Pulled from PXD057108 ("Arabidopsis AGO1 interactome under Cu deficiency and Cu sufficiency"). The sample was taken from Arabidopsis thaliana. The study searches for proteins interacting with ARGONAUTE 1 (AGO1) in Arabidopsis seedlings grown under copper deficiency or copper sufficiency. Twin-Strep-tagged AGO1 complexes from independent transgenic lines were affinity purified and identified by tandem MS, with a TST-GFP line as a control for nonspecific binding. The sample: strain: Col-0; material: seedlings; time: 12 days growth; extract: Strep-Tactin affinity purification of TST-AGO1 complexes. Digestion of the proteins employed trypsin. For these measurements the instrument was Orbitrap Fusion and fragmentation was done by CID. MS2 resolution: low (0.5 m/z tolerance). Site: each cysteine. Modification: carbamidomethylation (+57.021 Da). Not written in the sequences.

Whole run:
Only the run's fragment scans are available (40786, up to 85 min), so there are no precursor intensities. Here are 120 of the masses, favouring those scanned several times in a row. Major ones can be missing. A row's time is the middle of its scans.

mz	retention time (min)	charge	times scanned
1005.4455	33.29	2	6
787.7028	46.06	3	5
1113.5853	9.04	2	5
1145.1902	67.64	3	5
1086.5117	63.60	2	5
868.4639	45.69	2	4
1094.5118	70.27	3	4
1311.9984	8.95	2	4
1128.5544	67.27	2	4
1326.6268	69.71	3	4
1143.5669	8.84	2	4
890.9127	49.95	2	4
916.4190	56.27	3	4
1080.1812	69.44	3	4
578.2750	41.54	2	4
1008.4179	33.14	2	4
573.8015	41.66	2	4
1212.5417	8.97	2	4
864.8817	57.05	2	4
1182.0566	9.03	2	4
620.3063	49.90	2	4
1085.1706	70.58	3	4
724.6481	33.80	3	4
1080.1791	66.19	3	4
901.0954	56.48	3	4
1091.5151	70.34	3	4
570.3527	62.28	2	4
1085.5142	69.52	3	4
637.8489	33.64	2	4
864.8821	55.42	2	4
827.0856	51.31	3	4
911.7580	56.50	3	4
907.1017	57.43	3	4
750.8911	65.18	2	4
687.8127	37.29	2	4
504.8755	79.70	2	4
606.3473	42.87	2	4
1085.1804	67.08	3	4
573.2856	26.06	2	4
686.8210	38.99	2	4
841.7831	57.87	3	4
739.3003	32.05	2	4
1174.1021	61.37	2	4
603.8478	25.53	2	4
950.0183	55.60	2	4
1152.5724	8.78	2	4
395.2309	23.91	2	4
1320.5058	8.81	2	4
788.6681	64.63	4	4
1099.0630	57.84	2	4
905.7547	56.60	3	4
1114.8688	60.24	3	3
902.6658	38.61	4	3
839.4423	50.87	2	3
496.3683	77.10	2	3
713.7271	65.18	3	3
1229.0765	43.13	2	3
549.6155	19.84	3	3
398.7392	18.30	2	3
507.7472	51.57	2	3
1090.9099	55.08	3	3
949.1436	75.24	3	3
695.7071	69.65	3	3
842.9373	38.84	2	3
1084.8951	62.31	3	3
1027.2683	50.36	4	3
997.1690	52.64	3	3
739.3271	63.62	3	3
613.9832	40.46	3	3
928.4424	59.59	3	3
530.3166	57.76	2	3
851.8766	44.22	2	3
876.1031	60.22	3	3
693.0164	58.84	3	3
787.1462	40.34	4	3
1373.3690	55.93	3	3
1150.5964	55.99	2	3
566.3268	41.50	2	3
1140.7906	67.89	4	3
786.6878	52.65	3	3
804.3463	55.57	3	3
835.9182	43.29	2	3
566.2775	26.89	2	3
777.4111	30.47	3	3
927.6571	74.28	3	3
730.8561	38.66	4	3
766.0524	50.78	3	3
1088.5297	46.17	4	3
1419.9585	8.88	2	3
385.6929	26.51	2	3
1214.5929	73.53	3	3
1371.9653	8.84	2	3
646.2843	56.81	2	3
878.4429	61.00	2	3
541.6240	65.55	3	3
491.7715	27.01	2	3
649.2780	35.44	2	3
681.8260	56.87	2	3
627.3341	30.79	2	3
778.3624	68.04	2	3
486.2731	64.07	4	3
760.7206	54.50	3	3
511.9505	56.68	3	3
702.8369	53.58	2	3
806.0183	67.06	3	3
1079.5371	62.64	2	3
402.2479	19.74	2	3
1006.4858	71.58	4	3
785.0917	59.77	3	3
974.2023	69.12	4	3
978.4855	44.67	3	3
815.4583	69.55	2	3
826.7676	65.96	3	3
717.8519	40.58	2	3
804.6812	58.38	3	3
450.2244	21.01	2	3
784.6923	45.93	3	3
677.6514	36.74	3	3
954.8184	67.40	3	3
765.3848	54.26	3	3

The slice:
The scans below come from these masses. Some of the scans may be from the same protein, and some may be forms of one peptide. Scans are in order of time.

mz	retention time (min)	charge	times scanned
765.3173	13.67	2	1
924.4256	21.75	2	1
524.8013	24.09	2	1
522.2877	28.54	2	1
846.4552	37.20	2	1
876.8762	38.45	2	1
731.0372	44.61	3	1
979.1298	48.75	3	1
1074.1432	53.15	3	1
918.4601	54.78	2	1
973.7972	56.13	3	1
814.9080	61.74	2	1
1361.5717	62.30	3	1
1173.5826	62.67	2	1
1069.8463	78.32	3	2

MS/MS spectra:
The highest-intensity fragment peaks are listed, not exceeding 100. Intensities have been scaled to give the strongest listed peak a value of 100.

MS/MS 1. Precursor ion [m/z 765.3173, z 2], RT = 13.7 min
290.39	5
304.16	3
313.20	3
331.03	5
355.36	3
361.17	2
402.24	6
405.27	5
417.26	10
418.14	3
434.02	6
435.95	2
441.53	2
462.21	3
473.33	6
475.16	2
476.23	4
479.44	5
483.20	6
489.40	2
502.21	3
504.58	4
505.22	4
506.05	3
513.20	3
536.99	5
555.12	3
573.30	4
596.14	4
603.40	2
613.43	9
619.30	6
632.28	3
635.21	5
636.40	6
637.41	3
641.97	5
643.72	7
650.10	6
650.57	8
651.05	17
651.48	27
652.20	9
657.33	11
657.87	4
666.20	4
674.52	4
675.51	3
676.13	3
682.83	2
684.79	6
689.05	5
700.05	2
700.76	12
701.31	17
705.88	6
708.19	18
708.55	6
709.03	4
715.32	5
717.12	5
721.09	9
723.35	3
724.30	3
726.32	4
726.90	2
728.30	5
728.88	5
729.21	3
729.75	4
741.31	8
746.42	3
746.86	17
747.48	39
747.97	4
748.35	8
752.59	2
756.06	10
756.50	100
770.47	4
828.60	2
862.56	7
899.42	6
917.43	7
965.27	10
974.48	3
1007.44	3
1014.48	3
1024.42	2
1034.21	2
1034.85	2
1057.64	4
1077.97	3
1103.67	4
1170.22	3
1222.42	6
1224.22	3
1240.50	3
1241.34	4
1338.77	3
Leading candidate: ESSSSSHSQHGEDR
Confidence: secure, 99%
Other contenders: -
From: DUF1421 domain-containing protein (AN1_LOCUS19610, A0A654FTJ8)
Assigned peaks:
b3: 304.16
y4: 476.23
y5: 613.43
y12++: 657.33
y13++: 700.76
y6-H2O: 723.35
y6: 741.31
p-H2O++: 756.50
b9-H2O: 899.42
b9: 917.43
y8: 965.27
b12-H2O: 1222.42
b12: 1240.50

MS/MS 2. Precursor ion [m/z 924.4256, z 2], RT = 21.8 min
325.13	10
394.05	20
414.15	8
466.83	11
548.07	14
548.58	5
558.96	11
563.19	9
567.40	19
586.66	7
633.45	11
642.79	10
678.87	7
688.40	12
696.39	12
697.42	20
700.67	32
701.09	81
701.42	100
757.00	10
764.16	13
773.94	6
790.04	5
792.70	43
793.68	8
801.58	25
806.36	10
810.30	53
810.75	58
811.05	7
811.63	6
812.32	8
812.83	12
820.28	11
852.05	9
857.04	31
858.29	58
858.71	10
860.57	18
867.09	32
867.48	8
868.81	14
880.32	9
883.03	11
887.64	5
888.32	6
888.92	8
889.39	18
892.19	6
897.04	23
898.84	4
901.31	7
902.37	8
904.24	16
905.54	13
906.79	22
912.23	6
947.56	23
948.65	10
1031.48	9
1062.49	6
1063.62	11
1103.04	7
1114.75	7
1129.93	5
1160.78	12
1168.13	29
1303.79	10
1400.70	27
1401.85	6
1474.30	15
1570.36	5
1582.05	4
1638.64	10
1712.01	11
Leading candidate: GTSSDPIQDGSDEQQKR
Confidence: probable, 90%
Other contenders: -
From: WD repeat-containing protein LWD1 (LWD1, Q9LPV9)
Assigned peaks:
y3-NH3: 414.15
y5: 688.40
y12++: 701.09
b9: 901.31
y8: 947.56
y8 iso1: 948.65
y9: 1062.49
y11: 1303.79
y12: 1400.70
y12 iso1: 1401.85

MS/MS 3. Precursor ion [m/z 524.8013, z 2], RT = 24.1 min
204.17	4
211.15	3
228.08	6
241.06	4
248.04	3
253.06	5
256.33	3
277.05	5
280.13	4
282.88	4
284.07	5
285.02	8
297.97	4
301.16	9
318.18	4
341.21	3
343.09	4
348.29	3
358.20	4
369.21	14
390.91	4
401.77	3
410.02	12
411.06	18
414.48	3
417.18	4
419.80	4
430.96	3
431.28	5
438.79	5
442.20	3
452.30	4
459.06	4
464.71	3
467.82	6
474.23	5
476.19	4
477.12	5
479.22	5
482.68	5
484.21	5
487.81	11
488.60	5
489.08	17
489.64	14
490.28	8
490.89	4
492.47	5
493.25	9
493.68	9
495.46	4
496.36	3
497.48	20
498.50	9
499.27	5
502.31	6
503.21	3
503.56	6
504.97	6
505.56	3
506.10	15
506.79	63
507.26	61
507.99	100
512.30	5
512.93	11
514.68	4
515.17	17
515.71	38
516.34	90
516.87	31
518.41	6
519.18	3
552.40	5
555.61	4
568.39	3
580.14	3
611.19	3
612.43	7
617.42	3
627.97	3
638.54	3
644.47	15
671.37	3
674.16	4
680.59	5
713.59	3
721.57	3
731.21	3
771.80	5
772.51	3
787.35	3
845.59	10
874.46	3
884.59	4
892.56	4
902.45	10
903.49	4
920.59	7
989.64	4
Leading candidate: RIVQFSNGK
Confidence: secure, 99%
Other contenders: -
From: Ethanolamine-phosphate cytidylyltransferase (PECT1, Q9ZVI9)
Assigned peaks:
y2: 204.17
y3-NH3: 301.16
y3: 318.18
b3: 369.21
b4: 497.48
b4 iso1: 498.50
p-H2O++: 515.71
y5: 552.40
b5: 644.47
b7: 845.59
b8-H2O: 884.59
y8: 892.56
b8: 902.45
b8 iso1: 903.49

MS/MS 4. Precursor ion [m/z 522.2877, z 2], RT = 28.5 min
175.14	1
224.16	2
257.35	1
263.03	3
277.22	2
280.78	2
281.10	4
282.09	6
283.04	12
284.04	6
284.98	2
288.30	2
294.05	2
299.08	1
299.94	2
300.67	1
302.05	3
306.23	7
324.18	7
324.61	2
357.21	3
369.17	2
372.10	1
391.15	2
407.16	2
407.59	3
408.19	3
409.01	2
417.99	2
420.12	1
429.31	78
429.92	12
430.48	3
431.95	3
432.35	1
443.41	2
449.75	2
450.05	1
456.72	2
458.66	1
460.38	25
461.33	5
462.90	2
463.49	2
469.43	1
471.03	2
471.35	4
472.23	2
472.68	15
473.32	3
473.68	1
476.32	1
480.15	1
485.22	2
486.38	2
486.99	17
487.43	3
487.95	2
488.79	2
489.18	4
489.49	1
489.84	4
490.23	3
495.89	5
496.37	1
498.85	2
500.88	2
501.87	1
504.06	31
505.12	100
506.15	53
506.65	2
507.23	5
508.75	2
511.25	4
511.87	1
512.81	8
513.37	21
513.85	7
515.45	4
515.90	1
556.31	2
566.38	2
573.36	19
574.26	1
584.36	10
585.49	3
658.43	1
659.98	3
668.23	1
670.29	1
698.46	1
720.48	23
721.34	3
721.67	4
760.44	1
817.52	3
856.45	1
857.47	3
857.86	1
Leading candidate: VSHFLPTSR
Confidence: secure, 99%
Other contenders: -
From: Ethanolamine-phosphate cytidylyltransferase (PECT1, Q9ZVI9)
Assigned peaks:
b3-H2O: 306.23
b3: 324.18
y7++: 429.31
y4: 460.38
y4 iso1: 461.33
b4: 471.35
y8++: 472.68
p-H2O++: 513.37
y5: 573.36
y5 iso1: 574.26
b5: 584.36
b5 iso1: 585.49
y6: 720.48
y6 iso1: 721.34
y7: 857.47

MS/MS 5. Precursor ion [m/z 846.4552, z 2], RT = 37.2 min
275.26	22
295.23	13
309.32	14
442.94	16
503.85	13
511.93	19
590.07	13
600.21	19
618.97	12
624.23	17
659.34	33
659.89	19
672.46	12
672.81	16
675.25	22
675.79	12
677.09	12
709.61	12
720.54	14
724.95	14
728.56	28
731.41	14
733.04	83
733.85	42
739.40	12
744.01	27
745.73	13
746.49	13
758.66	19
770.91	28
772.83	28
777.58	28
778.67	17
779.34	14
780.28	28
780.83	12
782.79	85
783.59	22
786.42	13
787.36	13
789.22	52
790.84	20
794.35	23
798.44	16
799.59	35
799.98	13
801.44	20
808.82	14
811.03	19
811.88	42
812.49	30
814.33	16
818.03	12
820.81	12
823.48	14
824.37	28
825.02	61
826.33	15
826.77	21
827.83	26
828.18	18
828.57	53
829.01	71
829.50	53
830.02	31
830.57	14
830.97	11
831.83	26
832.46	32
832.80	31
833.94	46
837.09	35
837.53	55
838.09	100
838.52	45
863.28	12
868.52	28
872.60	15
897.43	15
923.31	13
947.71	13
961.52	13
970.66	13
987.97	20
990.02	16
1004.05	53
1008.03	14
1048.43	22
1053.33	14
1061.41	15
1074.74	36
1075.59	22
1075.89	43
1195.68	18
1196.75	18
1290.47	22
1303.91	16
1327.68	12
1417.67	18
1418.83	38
Leading candidate: AGGFGDILTDQKVDKK
Confidence: secure, 99%
Other contenders: -
From: 6-phosphogluconate dehydrogenase, decarboxylating 2 (PGD2, Q9FWA3)
Assigned peaks:
y2: 275.26
b8: 731.41
y6: 745.73
y14++: 782.79
b9: 832.46
p-H2O++: 837.53
b10: 947.71
y9: 1074.74
b11: 1075.89

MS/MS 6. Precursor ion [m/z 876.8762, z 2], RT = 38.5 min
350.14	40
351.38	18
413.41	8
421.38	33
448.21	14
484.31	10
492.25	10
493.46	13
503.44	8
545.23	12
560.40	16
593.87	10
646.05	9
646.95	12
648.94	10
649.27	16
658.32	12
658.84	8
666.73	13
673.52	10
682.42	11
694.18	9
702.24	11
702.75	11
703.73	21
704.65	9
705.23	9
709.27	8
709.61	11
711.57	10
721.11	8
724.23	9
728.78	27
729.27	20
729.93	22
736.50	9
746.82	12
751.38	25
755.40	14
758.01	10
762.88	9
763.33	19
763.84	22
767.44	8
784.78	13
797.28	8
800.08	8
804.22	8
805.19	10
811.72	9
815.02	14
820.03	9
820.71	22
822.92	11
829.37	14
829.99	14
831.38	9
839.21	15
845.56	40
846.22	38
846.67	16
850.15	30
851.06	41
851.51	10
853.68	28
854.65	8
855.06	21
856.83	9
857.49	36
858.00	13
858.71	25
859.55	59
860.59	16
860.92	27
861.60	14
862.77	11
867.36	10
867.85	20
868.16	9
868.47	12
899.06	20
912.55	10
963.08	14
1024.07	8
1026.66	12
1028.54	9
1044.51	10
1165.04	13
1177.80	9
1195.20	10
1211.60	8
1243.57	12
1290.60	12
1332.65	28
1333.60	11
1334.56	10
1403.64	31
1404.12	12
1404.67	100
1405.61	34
Leading candidate: CQENKEEDDLAAPAY
Confidence: probable, 90%
Other contenders: -
From: Glutathione gamma-glutamylcysteinyltransferase 1 (PCS1, Q9S7Z3)
Assigned peaks:
y3: 350.14
y4: 421.38
y5: 492.25
p-H2O++: 867.85
b10-H2O: 1243.57
b11: 1332.65
b11 iso1: 1333.60
b12: 1403.64

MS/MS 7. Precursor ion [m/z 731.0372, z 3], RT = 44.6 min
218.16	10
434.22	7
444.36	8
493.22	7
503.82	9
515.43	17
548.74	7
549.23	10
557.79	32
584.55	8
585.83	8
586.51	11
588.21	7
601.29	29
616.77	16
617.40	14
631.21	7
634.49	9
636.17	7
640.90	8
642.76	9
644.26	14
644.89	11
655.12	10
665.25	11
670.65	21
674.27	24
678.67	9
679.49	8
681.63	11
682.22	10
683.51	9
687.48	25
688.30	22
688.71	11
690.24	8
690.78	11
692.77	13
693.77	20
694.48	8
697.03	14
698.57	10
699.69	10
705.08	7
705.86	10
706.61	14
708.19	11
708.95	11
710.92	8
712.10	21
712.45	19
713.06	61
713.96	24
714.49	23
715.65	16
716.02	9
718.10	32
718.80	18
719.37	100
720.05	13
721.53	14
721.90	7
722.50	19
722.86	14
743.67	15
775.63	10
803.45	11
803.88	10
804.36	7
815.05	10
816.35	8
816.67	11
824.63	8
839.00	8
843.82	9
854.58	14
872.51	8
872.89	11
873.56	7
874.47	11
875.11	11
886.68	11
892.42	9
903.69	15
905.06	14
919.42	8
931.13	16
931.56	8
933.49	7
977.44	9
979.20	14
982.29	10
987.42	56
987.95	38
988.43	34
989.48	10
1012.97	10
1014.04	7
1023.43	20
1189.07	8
Leading candidate: NRYPPDEIESSSETAALIAK
Confidence: secure, 99%
Other contenders: -
From: Btz domain-containing protein (C24_LOCUS1577, A0A5S9UHV7)
Assigned peaks:
y2: 218.16
b3: 434.22
y4: 444.36
b8++: 493.22
y5: 515.43
b9++: 557.79
y6: 586.51
b10++: 601.29
b11++: 644.89
y7: 687.48
b14++: 803.45
y8: 816.67
b15++: 839.00
b7: 872.51
b16++: 874.47
y9: 903.69
b17++: 931.13
b18++: 987.42

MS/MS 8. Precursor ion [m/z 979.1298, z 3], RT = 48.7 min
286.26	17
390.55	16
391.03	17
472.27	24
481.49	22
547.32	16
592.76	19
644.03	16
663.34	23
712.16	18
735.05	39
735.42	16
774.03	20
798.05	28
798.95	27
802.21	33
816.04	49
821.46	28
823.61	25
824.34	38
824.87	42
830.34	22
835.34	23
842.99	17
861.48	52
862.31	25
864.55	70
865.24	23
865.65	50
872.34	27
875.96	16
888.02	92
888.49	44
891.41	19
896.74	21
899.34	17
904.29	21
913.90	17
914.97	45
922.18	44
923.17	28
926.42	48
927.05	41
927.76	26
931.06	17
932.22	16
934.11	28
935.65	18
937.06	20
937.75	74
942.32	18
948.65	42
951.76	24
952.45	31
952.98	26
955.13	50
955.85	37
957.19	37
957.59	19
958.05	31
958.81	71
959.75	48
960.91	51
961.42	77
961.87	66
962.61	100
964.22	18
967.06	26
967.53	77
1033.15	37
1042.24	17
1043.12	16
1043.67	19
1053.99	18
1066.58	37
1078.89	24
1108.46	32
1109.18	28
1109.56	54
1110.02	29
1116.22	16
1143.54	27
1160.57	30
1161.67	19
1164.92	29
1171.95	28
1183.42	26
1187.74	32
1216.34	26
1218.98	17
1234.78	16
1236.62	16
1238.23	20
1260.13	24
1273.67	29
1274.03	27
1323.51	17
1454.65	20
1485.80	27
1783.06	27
Leading candidate: DSSTNTLNDLVKPM[Oxidation]ESPEVAENGVSER at M+1
Confidence: favoured, 75%
Other contenders: DSSTNTLNDLVKPM[Oxidation]ESPEVAEN[Deamidated]GVSER [outside chance, 25%]
The 1 Da shift has two readings: isotope or deamidation.
From: Btz domain-containing protein (C24_LOCUS1577, A0A5S9UHV7)
Assigned peaks, assuming the first:
y2-H2O: 286.26
y5: 547.32
y16+++: 592.76
y18+++: 663.34
y15++: 824.34
y8: 861.48
y8 iso1: 862.31
y16++: 888.02
y17++: 937.75
b9: 948.65
y9: 960.91
b10-H2O: 1043.67
b11: 1160.57
b11 iso1: 1161.67
y12: 1273.67
y24++: 1323.51

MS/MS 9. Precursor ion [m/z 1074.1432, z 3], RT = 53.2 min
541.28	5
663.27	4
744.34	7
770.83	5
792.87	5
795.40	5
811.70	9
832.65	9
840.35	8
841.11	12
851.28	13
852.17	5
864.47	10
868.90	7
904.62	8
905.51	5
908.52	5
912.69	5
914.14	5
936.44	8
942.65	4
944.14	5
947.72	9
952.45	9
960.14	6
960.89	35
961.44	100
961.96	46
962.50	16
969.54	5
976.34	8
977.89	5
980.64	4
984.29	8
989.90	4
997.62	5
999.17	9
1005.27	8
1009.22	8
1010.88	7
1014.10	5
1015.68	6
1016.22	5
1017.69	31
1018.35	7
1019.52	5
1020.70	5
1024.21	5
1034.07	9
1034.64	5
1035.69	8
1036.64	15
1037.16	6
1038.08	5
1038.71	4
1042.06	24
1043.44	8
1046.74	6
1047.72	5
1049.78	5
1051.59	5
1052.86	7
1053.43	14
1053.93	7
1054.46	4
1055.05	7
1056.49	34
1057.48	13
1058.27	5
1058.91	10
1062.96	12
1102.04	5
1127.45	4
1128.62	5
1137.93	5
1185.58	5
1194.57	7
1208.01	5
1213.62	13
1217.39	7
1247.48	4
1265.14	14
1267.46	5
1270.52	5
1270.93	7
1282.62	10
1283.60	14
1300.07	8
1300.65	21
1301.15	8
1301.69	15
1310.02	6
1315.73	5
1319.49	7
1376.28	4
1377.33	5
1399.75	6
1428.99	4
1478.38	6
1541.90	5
Leading candidate: MSYSPQTGDGYLPSGPPPPSGYANAM[Oxidation]YEGGR
Confidence: probable, 90%
Other contenders: -
From: DUF1421 domain-containing protein (AN1_LOCUS19610, A0A654FTJ8)
Assigned peaks:
b7: 795.40
y16++: 840.35
y19++: 960.89
y9: 984.29
b20++: 1009.22
y20++: 1017.69
y24++: 1213.62
b12-H2O: 1282.62
b12-NH3: 1283.60
b12: 1300.65

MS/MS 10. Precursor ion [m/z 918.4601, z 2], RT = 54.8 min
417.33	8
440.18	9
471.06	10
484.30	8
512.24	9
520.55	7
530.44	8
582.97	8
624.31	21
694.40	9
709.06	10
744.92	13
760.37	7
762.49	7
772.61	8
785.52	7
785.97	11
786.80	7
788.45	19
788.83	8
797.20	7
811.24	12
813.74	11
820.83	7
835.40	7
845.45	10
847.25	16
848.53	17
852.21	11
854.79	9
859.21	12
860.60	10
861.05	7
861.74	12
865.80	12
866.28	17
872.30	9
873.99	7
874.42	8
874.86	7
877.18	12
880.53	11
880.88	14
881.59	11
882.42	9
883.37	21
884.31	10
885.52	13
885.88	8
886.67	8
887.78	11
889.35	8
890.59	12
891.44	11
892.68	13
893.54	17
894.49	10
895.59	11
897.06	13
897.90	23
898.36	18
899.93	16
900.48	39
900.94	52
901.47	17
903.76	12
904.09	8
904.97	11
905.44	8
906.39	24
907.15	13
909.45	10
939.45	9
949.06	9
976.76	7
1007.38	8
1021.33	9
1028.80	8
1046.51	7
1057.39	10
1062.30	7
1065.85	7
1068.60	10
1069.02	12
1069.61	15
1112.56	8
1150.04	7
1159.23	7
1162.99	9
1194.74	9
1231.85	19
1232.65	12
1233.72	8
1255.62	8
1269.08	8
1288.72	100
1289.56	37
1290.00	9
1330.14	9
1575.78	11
Leading candidate: FLSTVGYEDSLTYAAAK
Confidence: probable, 90%
Other contenders: -
From: Glutathione gamma-glutamylcysteinyltransferase 1 (PCS1, Q9S7Z3)
Assigned peaks:
a5: 520.55
b5-H2O: 530.44
y6: 624.31
y13++: 694.40
y14++: 744.92
y15++: 788.45
p-H2O++: 909.45
y9: 939.45
y10: 1068.60
b11-H2O: 1194.74
y11: 1231.85
y12: 1288.72
y12 iso1: 1289.56
y15: 1575.78

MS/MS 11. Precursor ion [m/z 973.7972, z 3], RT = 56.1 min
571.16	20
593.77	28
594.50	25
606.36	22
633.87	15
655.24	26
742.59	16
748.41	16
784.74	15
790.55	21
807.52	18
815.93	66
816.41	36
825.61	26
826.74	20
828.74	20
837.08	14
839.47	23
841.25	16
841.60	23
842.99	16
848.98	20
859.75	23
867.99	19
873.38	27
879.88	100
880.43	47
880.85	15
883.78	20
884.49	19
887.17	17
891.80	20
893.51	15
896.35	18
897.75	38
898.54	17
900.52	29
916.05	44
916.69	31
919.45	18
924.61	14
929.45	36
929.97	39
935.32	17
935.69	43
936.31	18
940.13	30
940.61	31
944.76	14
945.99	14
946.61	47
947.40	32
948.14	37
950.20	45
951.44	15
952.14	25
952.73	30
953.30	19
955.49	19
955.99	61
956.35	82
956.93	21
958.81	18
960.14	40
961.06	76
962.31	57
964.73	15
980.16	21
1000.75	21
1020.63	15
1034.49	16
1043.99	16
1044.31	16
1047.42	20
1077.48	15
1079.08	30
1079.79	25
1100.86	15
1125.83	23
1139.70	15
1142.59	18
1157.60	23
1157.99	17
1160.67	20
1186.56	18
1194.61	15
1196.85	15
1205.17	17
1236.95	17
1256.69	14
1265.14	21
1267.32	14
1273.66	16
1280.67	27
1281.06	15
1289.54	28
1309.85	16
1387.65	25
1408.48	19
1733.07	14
Leading candidate: DSSTNTLNDLVKPMESPEVAENGVSER at M+1
Confidence: uncertain, 55%
Other contenders: -
From: Btz domain-containing protein (C24_LOCUS1577, A0A5S9UHV7), if the peptide is right
Assigned peaks:
b6: 606.36
y7: 790.55
y15++: 815.93
y16++: 879.88
y17++: 929.45
b9: 948.14
b18++: 980.16
y20++: 1100.86
b11-H2O: 1142.59
b11: 1160.67
y11 or b22++: 1186.56
y12: 1273.66

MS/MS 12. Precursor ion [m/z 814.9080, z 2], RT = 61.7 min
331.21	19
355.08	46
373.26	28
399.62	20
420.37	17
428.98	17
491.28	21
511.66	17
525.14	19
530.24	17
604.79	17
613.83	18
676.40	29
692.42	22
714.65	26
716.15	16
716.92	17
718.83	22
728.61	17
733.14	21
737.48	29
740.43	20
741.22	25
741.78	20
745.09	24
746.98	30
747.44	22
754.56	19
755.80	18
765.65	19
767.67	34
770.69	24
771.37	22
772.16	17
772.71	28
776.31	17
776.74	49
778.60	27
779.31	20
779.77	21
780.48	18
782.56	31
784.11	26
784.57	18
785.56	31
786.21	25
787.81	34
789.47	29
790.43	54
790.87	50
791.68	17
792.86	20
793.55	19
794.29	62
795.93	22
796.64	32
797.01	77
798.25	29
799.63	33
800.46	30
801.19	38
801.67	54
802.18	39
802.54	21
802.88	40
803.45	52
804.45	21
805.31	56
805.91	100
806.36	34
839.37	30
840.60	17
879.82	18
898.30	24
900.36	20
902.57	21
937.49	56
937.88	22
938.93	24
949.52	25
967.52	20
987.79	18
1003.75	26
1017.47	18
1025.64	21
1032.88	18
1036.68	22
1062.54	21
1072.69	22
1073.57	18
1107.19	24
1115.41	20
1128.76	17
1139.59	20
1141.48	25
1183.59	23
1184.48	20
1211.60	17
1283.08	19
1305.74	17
Leading candidate: TNMVM[Oxidation]VFGEITTAAK
Confidence: secure, 98%
Other contenders: -
From: S-adenosylmethionine synthase 3 (METK3, Q9SJL8)
Assigned peaks:
y5: 491.28
b6: 692.42
y8: 790.43
p-H2O++: 805.91
b7: 839.37
y9: 937.49
y10: 1036.68
y11: 1183.59
y11 iso1: 1184.48

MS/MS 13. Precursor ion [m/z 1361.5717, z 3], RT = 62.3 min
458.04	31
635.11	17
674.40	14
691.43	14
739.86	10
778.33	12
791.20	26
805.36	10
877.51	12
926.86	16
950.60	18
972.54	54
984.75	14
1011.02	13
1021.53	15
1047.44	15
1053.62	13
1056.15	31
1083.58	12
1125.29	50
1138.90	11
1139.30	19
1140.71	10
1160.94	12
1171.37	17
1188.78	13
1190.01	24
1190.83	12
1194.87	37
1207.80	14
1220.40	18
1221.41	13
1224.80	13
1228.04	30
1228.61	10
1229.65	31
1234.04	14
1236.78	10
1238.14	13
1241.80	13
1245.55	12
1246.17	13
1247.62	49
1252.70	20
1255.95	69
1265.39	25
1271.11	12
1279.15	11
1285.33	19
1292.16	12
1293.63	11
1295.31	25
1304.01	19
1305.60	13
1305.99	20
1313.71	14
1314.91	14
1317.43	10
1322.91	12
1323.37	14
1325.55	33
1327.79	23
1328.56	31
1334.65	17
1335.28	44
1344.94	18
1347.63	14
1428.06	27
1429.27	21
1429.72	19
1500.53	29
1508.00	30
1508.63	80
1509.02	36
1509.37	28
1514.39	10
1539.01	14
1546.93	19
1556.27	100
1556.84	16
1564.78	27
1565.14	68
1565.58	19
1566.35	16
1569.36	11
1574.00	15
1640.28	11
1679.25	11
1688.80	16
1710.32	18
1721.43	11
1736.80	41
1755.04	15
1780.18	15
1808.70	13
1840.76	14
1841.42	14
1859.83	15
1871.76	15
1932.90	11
Leading candidate: GFDFGSDDILCSYDDYTNQDSSN[Deamidated]GPHSDPAIAASNSNK
Confidence: outside chance, 35%
Other contenders: GFDFGSDDILCSYDDYTNQ[Deamidated]DSSNGPHSDPAIAASNSNK [outside chance, 10%]; GFDFGSDDILCSYDDYTN[Deamidated]QDSSNGPHSDPAIAASNSNK [outside chance, 10%]
The fragments leave the site open.
From: DUF1421 domain-containing protein (AN1_LOCUS19610, A0A654FTJ8), if the peptide is right
Assigned peaks, assuming the first:
y7-NH3: 674.40
y7: 691.43
y10: 972.54
y21++: 1056.15
y23++: 1188.78
y24++: 1246.17
y13-H2O or y36+++: 1293.63
y25++: 1304.01
y28++: 1508.63
b28++: 1556.27
y29++: 1565.14
b30++: 1640.28
y31++: 1679.25
y32++: 1736.80
y33++: 1780.18
y34++: 1808.70

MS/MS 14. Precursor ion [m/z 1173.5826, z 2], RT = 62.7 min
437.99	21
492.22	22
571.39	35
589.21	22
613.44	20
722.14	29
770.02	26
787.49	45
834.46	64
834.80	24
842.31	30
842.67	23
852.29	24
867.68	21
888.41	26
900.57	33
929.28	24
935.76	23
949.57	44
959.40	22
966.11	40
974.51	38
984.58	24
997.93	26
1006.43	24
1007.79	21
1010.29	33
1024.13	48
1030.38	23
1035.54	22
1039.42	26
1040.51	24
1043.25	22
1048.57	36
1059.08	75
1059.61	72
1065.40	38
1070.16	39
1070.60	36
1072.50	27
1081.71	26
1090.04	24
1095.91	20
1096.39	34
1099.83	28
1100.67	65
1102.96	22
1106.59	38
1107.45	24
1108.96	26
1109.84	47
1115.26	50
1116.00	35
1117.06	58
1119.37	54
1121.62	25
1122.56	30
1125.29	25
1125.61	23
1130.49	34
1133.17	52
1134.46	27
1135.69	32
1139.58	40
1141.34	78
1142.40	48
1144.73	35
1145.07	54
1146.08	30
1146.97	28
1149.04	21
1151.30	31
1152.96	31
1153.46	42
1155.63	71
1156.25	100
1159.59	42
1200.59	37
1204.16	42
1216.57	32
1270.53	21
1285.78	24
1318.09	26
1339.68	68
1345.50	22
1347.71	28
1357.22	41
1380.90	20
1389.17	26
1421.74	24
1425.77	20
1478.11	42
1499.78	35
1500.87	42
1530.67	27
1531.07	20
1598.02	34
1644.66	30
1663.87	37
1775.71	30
Leading candidate: LSQLELYCYNLDKTIGEMR
Confidence: probable, 90%
Other contenders: -
From: DUF1421 domain-containing protein (AN1_LOCUS19610, A0A654FTJ8)
Assigned peaks:
y4: 492.22
b5: 571.39
y7: 834.46
y14++: 888.41
y8: 949.57
y18++: 1117.06
y11: 1339.68
y12: 1499.78
y14: 1775.71

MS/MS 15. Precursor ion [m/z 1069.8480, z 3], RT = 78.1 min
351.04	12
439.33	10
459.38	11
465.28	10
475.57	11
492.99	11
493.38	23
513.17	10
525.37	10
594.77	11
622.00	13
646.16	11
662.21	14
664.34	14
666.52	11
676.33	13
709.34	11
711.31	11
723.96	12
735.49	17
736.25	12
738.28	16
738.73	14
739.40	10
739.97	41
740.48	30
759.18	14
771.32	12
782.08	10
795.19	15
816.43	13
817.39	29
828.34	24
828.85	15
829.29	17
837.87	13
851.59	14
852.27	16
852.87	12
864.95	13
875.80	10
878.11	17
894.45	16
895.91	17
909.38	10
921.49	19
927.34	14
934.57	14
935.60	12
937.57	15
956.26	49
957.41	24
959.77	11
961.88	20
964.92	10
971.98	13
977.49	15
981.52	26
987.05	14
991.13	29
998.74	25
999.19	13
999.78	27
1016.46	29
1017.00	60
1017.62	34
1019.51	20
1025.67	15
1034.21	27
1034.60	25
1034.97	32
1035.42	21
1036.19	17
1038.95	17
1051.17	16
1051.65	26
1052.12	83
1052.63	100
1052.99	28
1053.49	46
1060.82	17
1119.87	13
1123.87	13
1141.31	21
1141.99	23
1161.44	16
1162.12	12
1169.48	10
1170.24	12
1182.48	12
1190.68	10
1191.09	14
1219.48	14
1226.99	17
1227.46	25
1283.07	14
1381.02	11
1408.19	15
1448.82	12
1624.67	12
Leading candidate: no peptide assigned

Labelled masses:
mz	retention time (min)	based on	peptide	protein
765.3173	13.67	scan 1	ESSSSSHSQHGEDR	DUF1421 domain-containing protein (A0A654FTJ8)
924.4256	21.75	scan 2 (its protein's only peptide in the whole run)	GTSSDPIQDGSDEQQKR	LWD1 (rests on one peptide)
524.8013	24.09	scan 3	RIVQFSNGK	PECT1
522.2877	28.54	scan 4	VSHFLPTSR	PECT1
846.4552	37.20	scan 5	AGGFGDILTDQKVDKK	PGD2
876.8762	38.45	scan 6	CQENKEEDDLAAPAY	PCS1
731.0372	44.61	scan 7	NRYPPDEIESSSETAALIAK	Btz domain-containing protein (A0A5S9UHV7)
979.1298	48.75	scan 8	DSSTNTLNDLVKPM[Oxidation]ESPEVAENGVSER at M+1 (uncertain)	Btz domain-containing protein (A0A5S9UHV7)
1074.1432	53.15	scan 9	MSYSPQTGDGYLPSGPPPPSGYANAM[Oxidation]YEGGR	DUF1421 domain-containing protein (A0A654FTJ8)
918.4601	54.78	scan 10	FLSTVGYEDSLTYAAAK	PCS1
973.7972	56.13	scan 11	DSSTNTLNDLVKPMESPEVAENGVSER at M+1 (uncertain)	Btz domain-containing protein (A0A5S9UHV7), if the peptide is right
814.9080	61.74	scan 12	TNMVM[Oxidation]VFGEITTAAK	METK3
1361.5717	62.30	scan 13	GFDFGSDDILCSYDDYTNQDSSN[Deamidated]GPHSDPAIAASNSNK (only a guess)	DUF1421 domain-containing protein (A0A654FTJ8), if the peptide is right
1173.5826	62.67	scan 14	LSQLELYCYNLDKTIGEMR	DUF1421 domain-containing protein (A0A654FTJ8)
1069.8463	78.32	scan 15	unknown	-

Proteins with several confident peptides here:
- Scans 1, 9 and 14: 3 peptides of DUF1421 domain-containing protein (AN1_LOCUS19610, A0A654FTJ8). These scans cover residues 107-125, 178-191 and 366-396 of its 495 residues. Scan 13 may belong here too.
- Scans 3 and 4: 2 peptides of Ethanolamine-phosphate cytidylyltransferase (PECT1, Q9ZVI9). These scans cover residues 231-248 of its 421 residues.
- Scans 6 and 10: 2 peptides of Glutathione gamma-glutamylcysteinyltransferase 1 (PCS1, Q9S7Z3). These scans cover residues 324-340 and 471-485 of its 485 residues.
- Scans 7 and 8: 2 peptides of Btz domain-containing protein (C24_LOCUS1577, A0A5S9UHV7). These scans cover residues 407-426 and 540-566 of its 619 residues. Scan 11 may belong here too.